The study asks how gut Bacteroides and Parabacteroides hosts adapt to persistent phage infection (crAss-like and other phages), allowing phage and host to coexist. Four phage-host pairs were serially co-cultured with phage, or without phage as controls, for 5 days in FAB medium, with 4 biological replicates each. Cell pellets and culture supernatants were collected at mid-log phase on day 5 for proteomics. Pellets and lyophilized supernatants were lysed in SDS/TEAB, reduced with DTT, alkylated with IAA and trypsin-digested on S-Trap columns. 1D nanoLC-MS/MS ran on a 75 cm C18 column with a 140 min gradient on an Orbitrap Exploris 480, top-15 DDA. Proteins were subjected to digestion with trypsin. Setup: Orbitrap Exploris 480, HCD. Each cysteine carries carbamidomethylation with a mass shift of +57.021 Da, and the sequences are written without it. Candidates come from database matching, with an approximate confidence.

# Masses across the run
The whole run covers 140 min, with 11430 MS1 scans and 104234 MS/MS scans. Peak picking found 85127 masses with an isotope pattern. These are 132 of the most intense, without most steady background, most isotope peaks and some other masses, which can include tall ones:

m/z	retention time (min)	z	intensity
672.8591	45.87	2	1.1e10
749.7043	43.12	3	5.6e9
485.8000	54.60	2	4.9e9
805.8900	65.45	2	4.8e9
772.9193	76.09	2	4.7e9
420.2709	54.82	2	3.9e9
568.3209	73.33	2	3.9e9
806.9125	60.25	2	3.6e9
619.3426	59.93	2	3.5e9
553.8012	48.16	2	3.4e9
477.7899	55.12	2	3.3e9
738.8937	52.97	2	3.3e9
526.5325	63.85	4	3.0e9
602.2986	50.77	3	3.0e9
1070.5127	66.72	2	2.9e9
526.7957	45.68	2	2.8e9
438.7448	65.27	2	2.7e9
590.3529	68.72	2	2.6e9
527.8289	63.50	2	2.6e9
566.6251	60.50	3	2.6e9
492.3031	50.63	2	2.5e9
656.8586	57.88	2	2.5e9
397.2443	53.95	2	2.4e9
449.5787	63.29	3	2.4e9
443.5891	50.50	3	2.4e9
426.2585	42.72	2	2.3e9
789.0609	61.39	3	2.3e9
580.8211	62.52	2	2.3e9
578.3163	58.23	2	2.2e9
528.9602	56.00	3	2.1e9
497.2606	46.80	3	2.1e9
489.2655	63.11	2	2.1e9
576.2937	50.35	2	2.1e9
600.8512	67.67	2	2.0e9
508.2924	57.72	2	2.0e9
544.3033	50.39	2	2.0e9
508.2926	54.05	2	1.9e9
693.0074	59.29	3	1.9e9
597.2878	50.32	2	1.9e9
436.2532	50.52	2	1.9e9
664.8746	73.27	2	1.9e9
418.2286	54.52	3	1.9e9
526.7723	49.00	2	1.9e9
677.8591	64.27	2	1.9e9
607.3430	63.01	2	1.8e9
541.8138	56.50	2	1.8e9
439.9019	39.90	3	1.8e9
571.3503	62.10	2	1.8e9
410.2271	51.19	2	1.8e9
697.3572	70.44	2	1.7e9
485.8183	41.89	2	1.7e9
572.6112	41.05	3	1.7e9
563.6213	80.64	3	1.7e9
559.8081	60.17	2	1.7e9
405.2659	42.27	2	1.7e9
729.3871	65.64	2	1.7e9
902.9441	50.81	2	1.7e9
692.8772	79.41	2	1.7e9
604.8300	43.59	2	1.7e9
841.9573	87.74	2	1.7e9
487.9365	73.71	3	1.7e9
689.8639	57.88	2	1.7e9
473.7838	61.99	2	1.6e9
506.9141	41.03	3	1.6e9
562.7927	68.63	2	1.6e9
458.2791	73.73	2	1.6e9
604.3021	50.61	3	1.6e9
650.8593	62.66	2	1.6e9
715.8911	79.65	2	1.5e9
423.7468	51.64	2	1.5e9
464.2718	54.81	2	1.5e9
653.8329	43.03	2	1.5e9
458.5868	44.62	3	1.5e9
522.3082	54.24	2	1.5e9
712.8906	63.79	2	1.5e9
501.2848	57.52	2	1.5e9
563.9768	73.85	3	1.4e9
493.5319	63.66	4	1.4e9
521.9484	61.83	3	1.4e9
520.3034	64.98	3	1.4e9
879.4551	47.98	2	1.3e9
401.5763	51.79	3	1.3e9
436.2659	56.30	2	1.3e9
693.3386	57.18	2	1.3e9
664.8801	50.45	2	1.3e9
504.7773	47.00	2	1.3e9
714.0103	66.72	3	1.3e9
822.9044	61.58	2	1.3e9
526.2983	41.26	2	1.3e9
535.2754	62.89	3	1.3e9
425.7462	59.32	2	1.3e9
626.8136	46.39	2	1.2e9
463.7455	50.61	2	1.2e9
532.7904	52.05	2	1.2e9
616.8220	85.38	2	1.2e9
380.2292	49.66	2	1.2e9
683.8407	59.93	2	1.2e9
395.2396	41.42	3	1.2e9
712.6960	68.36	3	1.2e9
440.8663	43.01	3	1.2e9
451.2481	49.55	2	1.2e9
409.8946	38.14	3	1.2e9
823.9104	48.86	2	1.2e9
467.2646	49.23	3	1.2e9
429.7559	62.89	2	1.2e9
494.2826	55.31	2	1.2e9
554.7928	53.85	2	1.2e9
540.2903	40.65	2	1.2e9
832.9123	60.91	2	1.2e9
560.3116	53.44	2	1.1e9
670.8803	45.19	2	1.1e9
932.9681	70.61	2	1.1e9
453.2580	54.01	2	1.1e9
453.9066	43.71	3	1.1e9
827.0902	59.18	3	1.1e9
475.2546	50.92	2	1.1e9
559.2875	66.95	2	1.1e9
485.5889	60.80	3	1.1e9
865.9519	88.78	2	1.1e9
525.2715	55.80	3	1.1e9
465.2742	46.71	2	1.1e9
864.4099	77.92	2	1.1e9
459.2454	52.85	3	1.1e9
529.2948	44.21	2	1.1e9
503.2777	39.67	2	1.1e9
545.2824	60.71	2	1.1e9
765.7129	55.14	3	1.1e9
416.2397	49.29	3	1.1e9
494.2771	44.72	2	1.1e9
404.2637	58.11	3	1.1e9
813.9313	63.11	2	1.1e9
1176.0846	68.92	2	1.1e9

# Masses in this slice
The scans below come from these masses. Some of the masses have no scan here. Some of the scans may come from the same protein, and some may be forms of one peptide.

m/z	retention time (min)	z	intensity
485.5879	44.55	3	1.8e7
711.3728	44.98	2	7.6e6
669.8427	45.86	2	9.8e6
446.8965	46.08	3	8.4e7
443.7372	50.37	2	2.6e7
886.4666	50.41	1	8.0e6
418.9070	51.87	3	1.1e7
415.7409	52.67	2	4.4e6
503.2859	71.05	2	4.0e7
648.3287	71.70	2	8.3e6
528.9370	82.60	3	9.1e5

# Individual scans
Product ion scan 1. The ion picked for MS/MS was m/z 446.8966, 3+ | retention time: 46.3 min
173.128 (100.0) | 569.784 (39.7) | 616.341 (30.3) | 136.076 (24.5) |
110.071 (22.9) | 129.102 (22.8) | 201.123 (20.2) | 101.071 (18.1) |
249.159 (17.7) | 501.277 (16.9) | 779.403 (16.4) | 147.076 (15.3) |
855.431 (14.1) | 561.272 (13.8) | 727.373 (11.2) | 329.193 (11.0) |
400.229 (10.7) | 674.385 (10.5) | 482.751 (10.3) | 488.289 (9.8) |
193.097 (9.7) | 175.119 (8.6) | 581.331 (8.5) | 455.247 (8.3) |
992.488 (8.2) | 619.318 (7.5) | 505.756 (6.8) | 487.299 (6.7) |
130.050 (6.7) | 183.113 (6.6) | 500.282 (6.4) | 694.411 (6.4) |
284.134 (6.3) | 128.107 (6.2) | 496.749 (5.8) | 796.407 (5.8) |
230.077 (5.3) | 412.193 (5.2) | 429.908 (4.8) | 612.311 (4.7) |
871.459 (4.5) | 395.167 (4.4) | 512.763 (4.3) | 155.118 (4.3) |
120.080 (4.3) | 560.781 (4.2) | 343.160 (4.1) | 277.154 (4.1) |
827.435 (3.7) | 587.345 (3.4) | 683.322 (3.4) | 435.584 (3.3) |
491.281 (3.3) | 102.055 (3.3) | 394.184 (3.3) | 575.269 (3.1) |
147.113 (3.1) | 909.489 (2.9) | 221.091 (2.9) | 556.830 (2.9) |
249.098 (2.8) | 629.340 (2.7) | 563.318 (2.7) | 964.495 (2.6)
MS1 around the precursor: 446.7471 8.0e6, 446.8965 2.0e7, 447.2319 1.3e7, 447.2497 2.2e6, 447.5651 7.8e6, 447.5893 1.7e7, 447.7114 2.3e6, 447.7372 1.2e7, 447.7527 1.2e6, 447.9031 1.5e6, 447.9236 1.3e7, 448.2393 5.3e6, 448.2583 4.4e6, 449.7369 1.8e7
Peak identities: 147.076 [y1 +Q]; 284.134 [y2 +H]; 412.193 [y3 +Q]; 683.322 [y5 +RD]; 796.407 [y6 +L]; 909.489 [y7 +L]; 455.247 [y7(2+)]; 512.763 [y8(2+) +D]; 569.784 [y9(2+) +N]; 619.318 [y10(2+) +V]; 201.123 [b2 +TV]; 130.050 [y1-NH3]; 394.184 [y3-H2O]; 395.167 [y3-NH3]; 560.781 [y9-H2O(2+)]; 561.272 [y9-NH3(2+)]; 183.113 [b2-H2O]; 173.128 [a2]; 230.077 [int ND]; 343.160 [int NDL]; 101.071 [Imm-Q]; 110.071 [Imm-H]
Top hit: TVNDLLRDQHQ
Estimated confidence: almost certain
Likely interfering peptide: EVIKEIQTAGPR, charge 3, m/z 447.59; its peaks: 175.119 [y1]; 329.193 [y3]; 400.229 [y4]; 501.277 [y5]; 629.340 [y6]; 871.459 [y8]

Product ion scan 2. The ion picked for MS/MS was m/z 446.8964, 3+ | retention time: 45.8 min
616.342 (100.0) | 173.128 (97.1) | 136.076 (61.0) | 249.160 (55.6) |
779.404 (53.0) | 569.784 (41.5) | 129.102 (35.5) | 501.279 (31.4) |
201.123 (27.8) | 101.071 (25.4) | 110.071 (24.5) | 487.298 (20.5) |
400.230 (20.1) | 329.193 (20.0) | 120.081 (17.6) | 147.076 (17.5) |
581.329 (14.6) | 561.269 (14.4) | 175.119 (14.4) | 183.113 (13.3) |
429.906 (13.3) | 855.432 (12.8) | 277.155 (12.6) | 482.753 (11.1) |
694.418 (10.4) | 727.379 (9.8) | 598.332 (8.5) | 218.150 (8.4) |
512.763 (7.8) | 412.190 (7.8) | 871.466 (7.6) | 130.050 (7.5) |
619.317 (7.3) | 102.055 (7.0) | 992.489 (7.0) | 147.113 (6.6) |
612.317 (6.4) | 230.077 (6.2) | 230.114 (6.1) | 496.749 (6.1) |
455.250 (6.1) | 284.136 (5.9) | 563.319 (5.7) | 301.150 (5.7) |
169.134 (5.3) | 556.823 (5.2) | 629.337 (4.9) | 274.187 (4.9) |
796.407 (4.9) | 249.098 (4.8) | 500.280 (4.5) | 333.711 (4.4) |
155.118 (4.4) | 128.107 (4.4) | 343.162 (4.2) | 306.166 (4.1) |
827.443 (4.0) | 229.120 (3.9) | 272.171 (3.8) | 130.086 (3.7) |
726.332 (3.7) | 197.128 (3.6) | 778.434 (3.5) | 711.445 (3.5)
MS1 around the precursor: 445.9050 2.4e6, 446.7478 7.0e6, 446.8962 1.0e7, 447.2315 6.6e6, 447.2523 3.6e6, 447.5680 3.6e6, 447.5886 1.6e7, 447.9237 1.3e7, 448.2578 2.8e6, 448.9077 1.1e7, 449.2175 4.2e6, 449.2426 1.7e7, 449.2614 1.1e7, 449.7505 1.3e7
The same precursor as scan 1 and at about the same time. Recurring here: scan 1's y1, y2, y3, y6, y7(2+), y8(2+), y9(2+) and y10(2+).
Peak identities: 147.076 [y1 +Q]; 284.136 [y2 +H]; 412.190 [y3 +Q]; 796.407 [y6 +LRD]; 455.250 [y7(2+) +L]; 512.763 [y8(2+) +D]; 569.784 [y9(2+) +N]; 619.317 [y10(2+) +V]; 201.123 [b2 +TV]; 130.050 [y1-NH3]; 561.269 [y9-NH3(2+)]; 183.113 [b2-H2O]; 173.128 [a2]; 343.162 [int NDL]; 101.071 [Imm-Q]; 110.071 [Imm-H]
Top hit: TVNDLLRDQHQ
Estimated confidence: almost certain
Likely interfering peptide: EVIKEIQTAGPR, charge 3, m/z 447.59; its peaks: 175.119 [y1]; 229.120 [b2]; 272.171 [y2]; 329.193 [y3]; 400.230 [y4]; 501.279 [y5]; 629.337 [y6]; 871.466 [y8]

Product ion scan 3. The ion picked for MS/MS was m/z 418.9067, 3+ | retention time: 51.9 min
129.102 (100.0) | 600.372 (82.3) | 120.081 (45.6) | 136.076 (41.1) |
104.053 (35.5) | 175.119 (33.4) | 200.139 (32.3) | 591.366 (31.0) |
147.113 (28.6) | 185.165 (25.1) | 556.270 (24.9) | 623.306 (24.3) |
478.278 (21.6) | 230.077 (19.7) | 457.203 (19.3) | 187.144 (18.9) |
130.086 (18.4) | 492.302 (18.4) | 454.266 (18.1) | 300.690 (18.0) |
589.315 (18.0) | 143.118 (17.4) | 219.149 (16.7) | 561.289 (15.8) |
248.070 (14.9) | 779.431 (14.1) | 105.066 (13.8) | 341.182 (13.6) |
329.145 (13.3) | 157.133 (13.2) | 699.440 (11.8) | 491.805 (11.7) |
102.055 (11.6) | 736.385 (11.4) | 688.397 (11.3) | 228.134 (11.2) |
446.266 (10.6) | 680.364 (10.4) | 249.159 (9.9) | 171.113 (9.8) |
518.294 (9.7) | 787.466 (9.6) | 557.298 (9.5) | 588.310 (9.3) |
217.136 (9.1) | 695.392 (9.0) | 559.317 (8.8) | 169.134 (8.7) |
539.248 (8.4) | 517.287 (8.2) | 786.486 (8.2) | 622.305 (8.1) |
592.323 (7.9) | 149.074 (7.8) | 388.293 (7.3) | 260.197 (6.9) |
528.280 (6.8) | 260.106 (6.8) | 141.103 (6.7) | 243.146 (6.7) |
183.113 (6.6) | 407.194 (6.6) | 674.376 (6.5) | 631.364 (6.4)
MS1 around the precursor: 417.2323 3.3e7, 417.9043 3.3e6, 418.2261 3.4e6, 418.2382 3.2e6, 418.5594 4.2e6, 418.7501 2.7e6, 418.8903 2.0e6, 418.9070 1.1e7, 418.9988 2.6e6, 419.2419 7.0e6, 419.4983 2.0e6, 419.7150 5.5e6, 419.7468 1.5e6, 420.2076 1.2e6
Peak identities: 147.113 [y1 +K]; 260.197 [y2 +L]; 388.293 [y3 +K]; 600.372 [y5 +PD]; 300.690 [y5(2+)]; 699.440 [y6 +V]; 228.134 [b2 +NI]; 457.203 [b4 +DN]; 556.270 [b5 +V]; 129.102 [y1-H2O]; 130.086 [y1-NH3]; 539.248 [b5-NH3]; 200.139 [a2]; 528.280 [a5]; 329.145 [int DNV]; 341.182 [int PDK]; 454.266 [int PDKL]
Top hit: NIDNVVPDKLK
Estimated confidence: almost certain

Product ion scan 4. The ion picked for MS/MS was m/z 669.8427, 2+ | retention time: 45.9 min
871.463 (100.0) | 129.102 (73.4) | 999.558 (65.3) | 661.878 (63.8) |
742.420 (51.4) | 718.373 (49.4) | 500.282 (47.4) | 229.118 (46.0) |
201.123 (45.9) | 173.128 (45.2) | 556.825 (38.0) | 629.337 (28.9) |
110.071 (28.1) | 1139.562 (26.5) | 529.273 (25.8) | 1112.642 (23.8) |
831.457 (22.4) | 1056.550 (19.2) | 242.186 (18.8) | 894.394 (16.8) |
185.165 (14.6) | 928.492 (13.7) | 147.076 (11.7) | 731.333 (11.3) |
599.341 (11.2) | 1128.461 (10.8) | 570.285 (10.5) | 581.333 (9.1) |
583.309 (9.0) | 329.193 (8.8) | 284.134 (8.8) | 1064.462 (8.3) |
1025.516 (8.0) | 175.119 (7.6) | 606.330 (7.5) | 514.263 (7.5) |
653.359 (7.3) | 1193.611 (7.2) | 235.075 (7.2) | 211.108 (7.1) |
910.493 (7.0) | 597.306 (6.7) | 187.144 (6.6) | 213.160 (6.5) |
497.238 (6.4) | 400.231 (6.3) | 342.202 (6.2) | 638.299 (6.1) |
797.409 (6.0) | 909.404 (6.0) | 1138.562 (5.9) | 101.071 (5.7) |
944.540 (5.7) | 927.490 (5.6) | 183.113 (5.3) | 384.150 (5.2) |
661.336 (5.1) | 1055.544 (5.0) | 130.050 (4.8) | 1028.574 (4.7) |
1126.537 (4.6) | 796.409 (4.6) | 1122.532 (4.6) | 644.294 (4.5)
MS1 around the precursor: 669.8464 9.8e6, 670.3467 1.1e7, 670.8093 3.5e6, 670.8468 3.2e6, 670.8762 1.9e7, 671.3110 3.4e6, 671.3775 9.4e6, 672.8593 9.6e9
Same neutral mass as scan 1, at another charge and at about the same time. The peaks in common include that scan's b2, y1, y2 and y6.
Peak identities: 147.076 [y1 +Q]; 284.134 [y2 +H]; 796.409 [y6]; 1138.562 [y9 +NDL]; 201.123 [b2 +TV]; 927.490 [b8]; 1055.544 [b9 +Q]; 130.050 [y1-NH3]; 183.113 [b2-H2O]; 173.128 [a2]; 101.071 [Imm-Q]; 110.071 [Imm-H]
Top hit: TVNDLLRDQHQ
Estimated confidence: almost certain
Likely interfering peptide: VLSM(+15.99)YSDPEQR, charge 2, m/z 670.81; its peaks: 175.119 [y1]; 213.160 [b2]; 529.273 [y4]; 731.333 [y6]; 894.394 [y7]; 909.404 [b8]; 1128.461 [y9]

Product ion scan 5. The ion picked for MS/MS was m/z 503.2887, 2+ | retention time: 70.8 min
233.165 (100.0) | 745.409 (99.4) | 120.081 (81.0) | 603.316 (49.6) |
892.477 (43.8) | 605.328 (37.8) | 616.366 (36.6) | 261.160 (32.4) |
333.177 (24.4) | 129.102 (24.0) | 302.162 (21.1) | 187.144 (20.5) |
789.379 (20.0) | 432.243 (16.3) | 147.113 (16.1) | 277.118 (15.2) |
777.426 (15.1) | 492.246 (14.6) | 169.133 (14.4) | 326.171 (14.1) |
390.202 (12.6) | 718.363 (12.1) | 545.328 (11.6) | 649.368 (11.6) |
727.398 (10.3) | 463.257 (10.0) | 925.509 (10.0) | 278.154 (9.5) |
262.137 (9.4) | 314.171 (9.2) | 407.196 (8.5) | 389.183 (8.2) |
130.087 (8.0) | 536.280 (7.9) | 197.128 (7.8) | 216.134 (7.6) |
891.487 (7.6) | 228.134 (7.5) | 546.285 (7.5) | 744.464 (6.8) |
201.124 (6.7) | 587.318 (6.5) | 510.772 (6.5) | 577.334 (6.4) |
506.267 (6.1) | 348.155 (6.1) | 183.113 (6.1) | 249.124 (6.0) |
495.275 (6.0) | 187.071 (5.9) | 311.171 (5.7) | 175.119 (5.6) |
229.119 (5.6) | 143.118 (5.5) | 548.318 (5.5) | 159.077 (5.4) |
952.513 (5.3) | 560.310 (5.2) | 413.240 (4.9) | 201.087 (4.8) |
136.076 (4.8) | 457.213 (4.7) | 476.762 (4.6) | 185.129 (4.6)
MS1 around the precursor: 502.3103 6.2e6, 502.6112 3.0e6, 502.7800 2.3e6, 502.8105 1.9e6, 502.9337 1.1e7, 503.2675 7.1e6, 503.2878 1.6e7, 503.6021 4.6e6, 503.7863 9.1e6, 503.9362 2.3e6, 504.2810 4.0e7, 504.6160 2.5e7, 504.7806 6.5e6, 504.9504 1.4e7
Peak identities: 147.113 [y1 +K]; 262.137 [y2 +D]; 333.177 [y3 +A]; 432.243 [y4 +V]; 545.328 [y5 +L]; 616.366 [y6 +A]; 745.409 [y7 +E]; 892.477 [y8 +F]; 261.160 [b2 +LF]; 390.202 [b3 +E]; 129.102 [y1-H2O]; 130.087 [y1-NH3]; 727.398 [y7-H2O]; 233.165 [a2]; 159.077 [int AD-CO]; 185.129 [int AL]; 187.071 [int AD]; 201.087 [int EA]; 249.124 [int FE-CO]; 277.118 [int FE]; 314.171 [int EAL]; 348.155 [int FEA]; 413.240 [int EALV]; 120.081 [Imm-F]
Top hit: LFEALVADK
Estimated confidence: highly likely

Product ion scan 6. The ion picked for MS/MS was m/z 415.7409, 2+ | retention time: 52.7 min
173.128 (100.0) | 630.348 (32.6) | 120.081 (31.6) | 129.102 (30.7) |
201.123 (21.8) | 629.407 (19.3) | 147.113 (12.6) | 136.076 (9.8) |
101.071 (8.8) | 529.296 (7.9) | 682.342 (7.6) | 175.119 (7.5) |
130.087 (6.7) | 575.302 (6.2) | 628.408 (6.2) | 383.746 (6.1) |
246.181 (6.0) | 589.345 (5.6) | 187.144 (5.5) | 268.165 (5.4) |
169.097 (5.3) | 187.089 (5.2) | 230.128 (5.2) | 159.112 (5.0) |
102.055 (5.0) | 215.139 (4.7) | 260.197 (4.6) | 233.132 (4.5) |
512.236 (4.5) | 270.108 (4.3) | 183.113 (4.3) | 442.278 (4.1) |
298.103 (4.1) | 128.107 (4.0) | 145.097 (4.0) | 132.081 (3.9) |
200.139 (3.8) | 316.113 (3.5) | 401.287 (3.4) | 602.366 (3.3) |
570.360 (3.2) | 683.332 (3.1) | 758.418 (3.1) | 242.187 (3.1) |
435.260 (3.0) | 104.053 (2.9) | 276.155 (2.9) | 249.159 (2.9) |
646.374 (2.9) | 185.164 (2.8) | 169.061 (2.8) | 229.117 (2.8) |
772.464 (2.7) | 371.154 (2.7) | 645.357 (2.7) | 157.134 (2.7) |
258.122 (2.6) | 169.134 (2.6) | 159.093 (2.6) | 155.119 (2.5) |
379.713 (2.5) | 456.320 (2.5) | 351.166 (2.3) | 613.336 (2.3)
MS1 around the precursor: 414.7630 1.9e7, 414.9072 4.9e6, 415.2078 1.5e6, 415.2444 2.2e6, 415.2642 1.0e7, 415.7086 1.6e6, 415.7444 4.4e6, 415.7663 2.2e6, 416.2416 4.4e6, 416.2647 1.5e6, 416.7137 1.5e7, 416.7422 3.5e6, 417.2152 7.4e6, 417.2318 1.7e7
Relative to scan 1, this peptide measures about 508.20 Da lighter. Shared peaks include that scan's b2. Moved by the same mass: scan 1's y5 to 175.119 (y1 here), y7 to 401.287 (y3 here).
Peak identities: 175.119 [y1 +R]; 401.287 [y3 +LL]; 630.348 [y5 +ND]; 201.123 [b2 +TV]; 613.336 [y5-NH3]; 183.113 [b2-H2O]; 173.128 [a2]
Top hit: TVNDLLR
Estimated confidence: more likely than not

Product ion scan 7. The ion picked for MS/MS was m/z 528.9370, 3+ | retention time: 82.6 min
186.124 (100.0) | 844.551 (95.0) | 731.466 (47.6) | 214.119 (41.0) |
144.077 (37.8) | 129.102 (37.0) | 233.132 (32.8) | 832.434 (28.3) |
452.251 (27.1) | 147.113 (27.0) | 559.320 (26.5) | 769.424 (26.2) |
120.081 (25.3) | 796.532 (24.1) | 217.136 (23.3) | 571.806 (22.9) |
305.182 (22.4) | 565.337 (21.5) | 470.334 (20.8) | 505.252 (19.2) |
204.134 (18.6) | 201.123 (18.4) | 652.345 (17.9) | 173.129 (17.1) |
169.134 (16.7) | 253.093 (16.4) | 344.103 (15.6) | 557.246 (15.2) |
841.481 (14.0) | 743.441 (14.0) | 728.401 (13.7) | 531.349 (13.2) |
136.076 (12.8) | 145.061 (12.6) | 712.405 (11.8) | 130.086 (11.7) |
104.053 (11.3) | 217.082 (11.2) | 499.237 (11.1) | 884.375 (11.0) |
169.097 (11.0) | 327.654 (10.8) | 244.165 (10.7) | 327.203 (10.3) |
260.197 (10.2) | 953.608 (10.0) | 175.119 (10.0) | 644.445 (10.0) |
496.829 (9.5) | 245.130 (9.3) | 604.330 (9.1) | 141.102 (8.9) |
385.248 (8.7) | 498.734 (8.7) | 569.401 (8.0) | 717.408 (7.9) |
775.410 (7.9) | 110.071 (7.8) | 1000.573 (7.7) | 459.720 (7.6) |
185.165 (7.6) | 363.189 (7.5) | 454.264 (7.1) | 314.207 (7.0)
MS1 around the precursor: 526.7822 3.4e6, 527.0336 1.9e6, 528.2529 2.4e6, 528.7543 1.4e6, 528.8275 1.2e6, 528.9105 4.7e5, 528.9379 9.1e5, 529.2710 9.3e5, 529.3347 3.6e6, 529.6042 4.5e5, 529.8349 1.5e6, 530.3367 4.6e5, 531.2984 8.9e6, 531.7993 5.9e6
Peak identities: 175.119 [y1 +R]; 505.252 [y4 +CAV]; 717.408 [y6 +LV]; 832.434 [y7 +D]; 571.806 [y10(2+) +NPV]; 557.246 [b5]; 327.654 [b6(2+) +P]; 110.071 [Imm-H]; 120.081 [Imm-F]
Top hit: GTHFNPVDLVCAVR
Estimated confidence: highly likely

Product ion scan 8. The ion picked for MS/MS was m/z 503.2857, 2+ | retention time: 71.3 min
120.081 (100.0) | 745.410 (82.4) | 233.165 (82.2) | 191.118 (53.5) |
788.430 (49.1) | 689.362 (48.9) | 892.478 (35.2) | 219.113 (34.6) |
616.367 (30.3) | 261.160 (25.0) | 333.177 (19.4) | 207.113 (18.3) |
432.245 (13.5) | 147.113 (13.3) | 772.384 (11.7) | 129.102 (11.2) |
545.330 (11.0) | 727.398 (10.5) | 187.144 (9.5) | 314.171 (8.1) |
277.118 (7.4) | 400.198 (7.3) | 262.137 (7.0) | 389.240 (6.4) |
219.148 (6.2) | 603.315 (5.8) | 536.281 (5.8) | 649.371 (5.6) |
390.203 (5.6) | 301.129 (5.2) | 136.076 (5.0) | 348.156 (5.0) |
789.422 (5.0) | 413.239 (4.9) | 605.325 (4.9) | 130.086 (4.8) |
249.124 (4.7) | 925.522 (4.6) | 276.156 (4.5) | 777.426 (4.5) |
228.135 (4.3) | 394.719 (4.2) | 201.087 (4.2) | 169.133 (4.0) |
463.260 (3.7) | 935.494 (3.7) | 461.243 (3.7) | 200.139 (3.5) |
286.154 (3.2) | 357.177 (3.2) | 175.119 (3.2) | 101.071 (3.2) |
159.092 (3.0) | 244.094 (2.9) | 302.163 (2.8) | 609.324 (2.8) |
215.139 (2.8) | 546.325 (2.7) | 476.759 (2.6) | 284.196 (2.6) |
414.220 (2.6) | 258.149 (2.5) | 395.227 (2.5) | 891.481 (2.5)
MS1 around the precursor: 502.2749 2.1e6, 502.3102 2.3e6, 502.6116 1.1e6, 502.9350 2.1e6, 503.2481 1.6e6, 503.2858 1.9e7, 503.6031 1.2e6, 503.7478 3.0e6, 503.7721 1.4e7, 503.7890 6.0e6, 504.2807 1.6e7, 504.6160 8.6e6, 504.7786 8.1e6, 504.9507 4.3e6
Same precursor as scan 5 and at about the same time. The peaks in common include that scan's y1, y2, y3, y4, y5, y6, y7 and y8.
Peak identities: 147.113 [y1 +K]; 262.137 [y2 +D]; 333.177 [y3 +A]; 432.245 [y4 +V]; 545.330 [y5 +L]; 616.367 [y6 +A]; 745.410 [y7 +E]; 892.478 [y8 +F]; 261.160 [b2 +LF]; 390.203 [b3 +E]; 461.243 [b4 +A]; 129.102 [y1-H2O]; 130.086 [y1-NH3]; 727.398 [y7-H2O]; 233.165 [a2]; 201.087 [int EA]; 249.124 [int FE-CO]; 277.118 [int FE]; 284.196 [int ALV]; 314.171 [int EAL]; 348.156 [int FEA]; 413.239 [int EALV]; 120.081 [Imm-F]
Top hit: LFEALVADK
Estimated confidence: almost certain

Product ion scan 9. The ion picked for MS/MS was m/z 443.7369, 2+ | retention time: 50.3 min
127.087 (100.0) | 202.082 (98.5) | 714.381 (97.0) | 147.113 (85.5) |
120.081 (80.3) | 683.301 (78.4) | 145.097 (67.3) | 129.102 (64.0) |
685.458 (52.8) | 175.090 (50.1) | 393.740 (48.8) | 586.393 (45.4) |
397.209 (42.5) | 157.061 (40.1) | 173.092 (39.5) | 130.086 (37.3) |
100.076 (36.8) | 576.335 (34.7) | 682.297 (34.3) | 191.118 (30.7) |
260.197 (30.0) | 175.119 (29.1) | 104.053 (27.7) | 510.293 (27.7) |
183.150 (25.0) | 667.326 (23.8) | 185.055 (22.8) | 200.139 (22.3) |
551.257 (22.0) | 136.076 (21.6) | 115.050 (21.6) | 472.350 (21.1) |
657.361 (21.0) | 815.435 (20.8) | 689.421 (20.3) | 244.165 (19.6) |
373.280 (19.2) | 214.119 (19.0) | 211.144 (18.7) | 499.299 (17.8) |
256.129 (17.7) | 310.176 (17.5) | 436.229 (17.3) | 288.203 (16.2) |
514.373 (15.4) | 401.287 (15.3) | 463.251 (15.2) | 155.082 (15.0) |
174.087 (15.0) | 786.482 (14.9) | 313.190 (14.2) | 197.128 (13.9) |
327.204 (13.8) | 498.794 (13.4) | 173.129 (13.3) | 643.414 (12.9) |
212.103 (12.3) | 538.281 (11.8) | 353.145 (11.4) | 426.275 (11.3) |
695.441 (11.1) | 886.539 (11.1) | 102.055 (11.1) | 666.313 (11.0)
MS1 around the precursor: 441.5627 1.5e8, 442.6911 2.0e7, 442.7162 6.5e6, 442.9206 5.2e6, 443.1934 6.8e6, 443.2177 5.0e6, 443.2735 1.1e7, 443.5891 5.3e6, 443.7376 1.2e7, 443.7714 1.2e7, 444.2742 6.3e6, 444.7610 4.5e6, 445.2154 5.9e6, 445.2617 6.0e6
Peak identities: 147.113 [y1 +K]; 310.176 [y2 +Y]; 397.209 [y3 +S]; 510.293 [y4 +I]; 657.361 [y5 +F]; 714.381 [y6 +G]; 815.435 [y7 +T]; 173.092 [b2 +AT]; 129.102 [y1-H2O]; 130.086 [y1-NH3]; 155.082 [b2-H2O]; 212.103 [b3-H2O]; 145.097 [a2]; 120.081 [Imm-F]; 136.076 [Imm-Y]
Top hit: ATGFISYK
Estimated confidence: almost certain
Likely interfering peptide: SNIQDKELILR, charge 3, m/z 443.59; its peaks: 175.119 [y1]; 202.082 [b2]; 288.203 [y2]; 401.287 [y3]; 514.373 [y4]; 643.414 [y5]; 886.539 [y7]

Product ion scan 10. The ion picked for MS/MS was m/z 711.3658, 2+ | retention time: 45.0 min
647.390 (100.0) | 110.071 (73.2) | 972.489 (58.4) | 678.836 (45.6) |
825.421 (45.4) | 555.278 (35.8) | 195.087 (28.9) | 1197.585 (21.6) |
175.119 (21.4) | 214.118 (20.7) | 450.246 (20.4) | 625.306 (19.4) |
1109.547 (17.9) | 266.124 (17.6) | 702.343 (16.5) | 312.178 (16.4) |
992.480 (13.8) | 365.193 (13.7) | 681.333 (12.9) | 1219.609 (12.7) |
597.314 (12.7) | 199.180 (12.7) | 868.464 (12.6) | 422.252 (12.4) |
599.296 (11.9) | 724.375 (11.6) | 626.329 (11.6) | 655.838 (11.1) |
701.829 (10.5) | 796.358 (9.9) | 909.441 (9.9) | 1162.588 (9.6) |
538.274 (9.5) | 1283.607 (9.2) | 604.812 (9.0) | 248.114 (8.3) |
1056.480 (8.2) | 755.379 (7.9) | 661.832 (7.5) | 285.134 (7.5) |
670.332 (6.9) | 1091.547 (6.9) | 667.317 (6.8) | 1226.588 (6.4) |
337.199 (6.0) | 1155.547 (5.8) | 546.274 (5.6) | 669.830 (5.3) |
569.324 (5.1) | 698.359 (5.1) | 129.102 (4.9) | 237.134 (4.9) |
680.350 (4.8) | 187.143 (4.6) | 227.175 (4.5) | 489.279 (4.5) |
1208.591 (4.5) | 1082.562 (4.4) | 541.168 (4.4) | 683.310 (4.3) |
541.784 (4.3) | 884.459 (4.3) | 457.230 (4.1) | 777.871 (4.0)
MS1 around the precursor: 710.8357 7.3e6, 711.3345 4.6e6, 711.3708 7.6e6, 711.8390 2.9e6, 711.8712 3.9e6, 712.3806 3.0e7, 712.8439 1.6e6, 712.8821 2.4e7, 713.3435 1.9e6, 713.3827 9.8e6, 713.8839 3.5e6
Peak identities: 175.119 [y1 +R]; 312.178 [y2 +H]; 538.274 [y4 +PE]; 625.306 [y5 +S]; 724.375 [y6 +V]; 825.421 [y7 +T]; 972.489 [y8 +F]; 1109.547 [y9 +H]; 555.278 [y9(2+)]; 604.812 [y10(2+) +V]; 661.832 [y11(2+) +N]; 214.118 [b2 +VN]; 450.246 [b4 +VH]; 597.314 [b5 +F]; 698.359 [b6 +T]; 884.459 [b8 +VS]; 1091.547 [y9-H2O]; 546.274 [y9-H2O(2+)]; 680.350 [b6-H2O]; 681.333 [b6-NH3]; 422.252 [a4]; 237.134 [int VH]; 285.134 [int HF]; 110.071 [Imm-H]
Top hit: VNVHFTVSPEHR
Estimated confidence: almost certain
Likely interfering peptide: HGAVM(+15.99)IDNSSAFR, charge 2, m/z 710.83; its peaks: 195.087 [b2]; 266.124 [b3]; 365.193 [b4]; 796.358 [y7]; 909.441 [y8]; 1056.480 [y9]; 1155.547 [y10]; 1226.588 [y11]; 1283.607 [y12]

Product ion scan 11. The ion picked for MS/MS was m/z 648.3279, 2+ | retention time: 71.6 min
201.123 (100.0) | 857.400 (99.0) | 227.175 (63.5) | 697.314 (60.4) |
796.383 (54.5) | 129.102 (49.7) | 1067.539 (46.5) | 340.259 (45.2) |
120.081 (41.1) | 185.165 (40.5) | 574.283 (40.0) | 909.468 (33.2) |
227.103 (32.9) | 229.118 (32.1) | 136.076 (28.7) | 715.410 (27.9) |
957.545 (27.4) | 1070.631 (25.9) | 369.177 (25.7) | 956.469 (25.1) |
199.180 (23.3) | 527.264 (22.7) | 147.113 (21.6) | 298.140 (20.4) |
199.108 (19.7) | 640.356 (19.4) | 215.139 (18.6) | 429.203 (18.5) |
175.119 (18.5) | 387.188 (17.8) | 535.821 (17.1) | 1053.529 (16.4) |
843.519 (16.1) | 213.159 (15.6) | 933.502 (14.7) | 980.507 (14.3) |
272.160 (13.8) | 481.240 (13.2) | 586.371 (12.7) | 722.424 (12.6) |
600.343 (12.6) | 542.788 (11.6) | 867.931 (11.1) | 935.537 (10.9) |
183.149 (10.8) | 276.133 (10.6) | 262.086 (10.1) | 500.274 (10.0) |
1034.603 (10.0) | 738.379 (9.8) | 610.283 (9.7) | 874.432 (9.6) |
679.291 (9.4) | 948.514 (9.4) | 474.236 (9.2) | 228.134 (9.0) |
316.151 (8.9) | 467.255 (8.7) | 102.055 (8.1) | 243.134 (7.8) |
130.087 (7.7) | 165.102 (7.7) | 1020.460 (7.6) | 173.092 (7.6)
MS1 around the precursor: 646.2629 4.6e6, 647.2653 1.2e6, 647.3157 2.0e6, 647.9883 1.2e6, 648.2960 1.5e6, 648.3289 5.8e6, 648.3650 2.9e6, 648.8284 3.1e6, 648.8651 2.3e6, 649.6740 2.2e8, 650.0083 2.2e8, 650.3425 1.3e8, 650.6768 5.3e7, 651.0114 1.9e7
Peak identities: 147.113 [y1 +K]; 481.240 [y4 +GNY]; 610.283 [y5 +E]; 697.314 [y6 +S]; 796.383 [y7 +V]; 909.468 [y8 +L]; 980.507 [y9 +A]; 1067.539 [y10 +S]; 229.118 [b2 +DI]; 316.151 [b3 +S]; 387.188 [b4 +A]; 500.274 [b5 +L]; 129.102 [y1-H2O]; 130.087 [y1-NH3]; 298.140 [b3-H2O]; 369.177 [b4-H2O]; 201.123 [a2]; 272.160 [int ISA]; 102.055 [Imm-E]; 136.076 [Imm-Y]
Top hit: DISALVSEGNYK
Estimated confidence: almost certain
Likely interfering peptide: LLLVPADPQDSK, charge 2, m/z 648.36; its peaks: 227.175 [b2]; 340.259 [b3]; 574.283 [y5]; 857.400 [y8]; 956.469 [y9]

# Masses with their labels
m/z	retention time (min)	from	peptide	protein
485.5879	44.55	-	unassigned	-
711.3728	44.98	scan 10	VNVHFTVSPEHR	DUF4301 family protein (A0A4V1YV07)
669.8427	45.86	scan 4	TVNDLLRDQHQ	DUF4301 family protein (A0A4V1YV07)
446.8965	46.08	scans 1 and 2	TVNDLLRDQHQ	DUF4301 family protein (A0A4V1YV07)
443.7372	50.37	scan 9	ATGFISYK	DUF4301 family protein (A0A4V1YV07)
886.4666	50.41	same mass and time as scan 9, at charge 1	ATGFISYK	DUF4301 family protein (A0A4V1YV07)
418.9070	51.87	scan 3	NIDNVVPDKLK	DUF4301 family protein (A0A4V1YV07)
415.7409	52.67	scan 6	TVNDLLR (uncertain)	DUF4301 family protein (A0A4V1YV07), if the peptide is right
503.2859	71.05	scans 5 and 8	LFEALVADK	DUF4301 family protein (A0A4V1YV07)
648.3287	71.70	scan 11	DISALVSEGNYK	DUF4301 family protein (A0A4V1YV07)
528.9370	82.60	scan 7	GTHFNPVDLVCAVR	DUF4301 family protein (A0A4V1YV07)

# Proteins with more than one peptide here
- Scans 1, 2, 3, 4, 5, 7, 8, 9, 10 and 11: 7 peptides of DUF4301 family protein (DWZ32_07550, A0A4V1YV07, Bacteroides intestinalis). These scans cover residues 131-142, 195-206, 208-216, 283-293, 419-432, 448-455 and 495-505 of its 505 residues. Scan 6 may belong here too.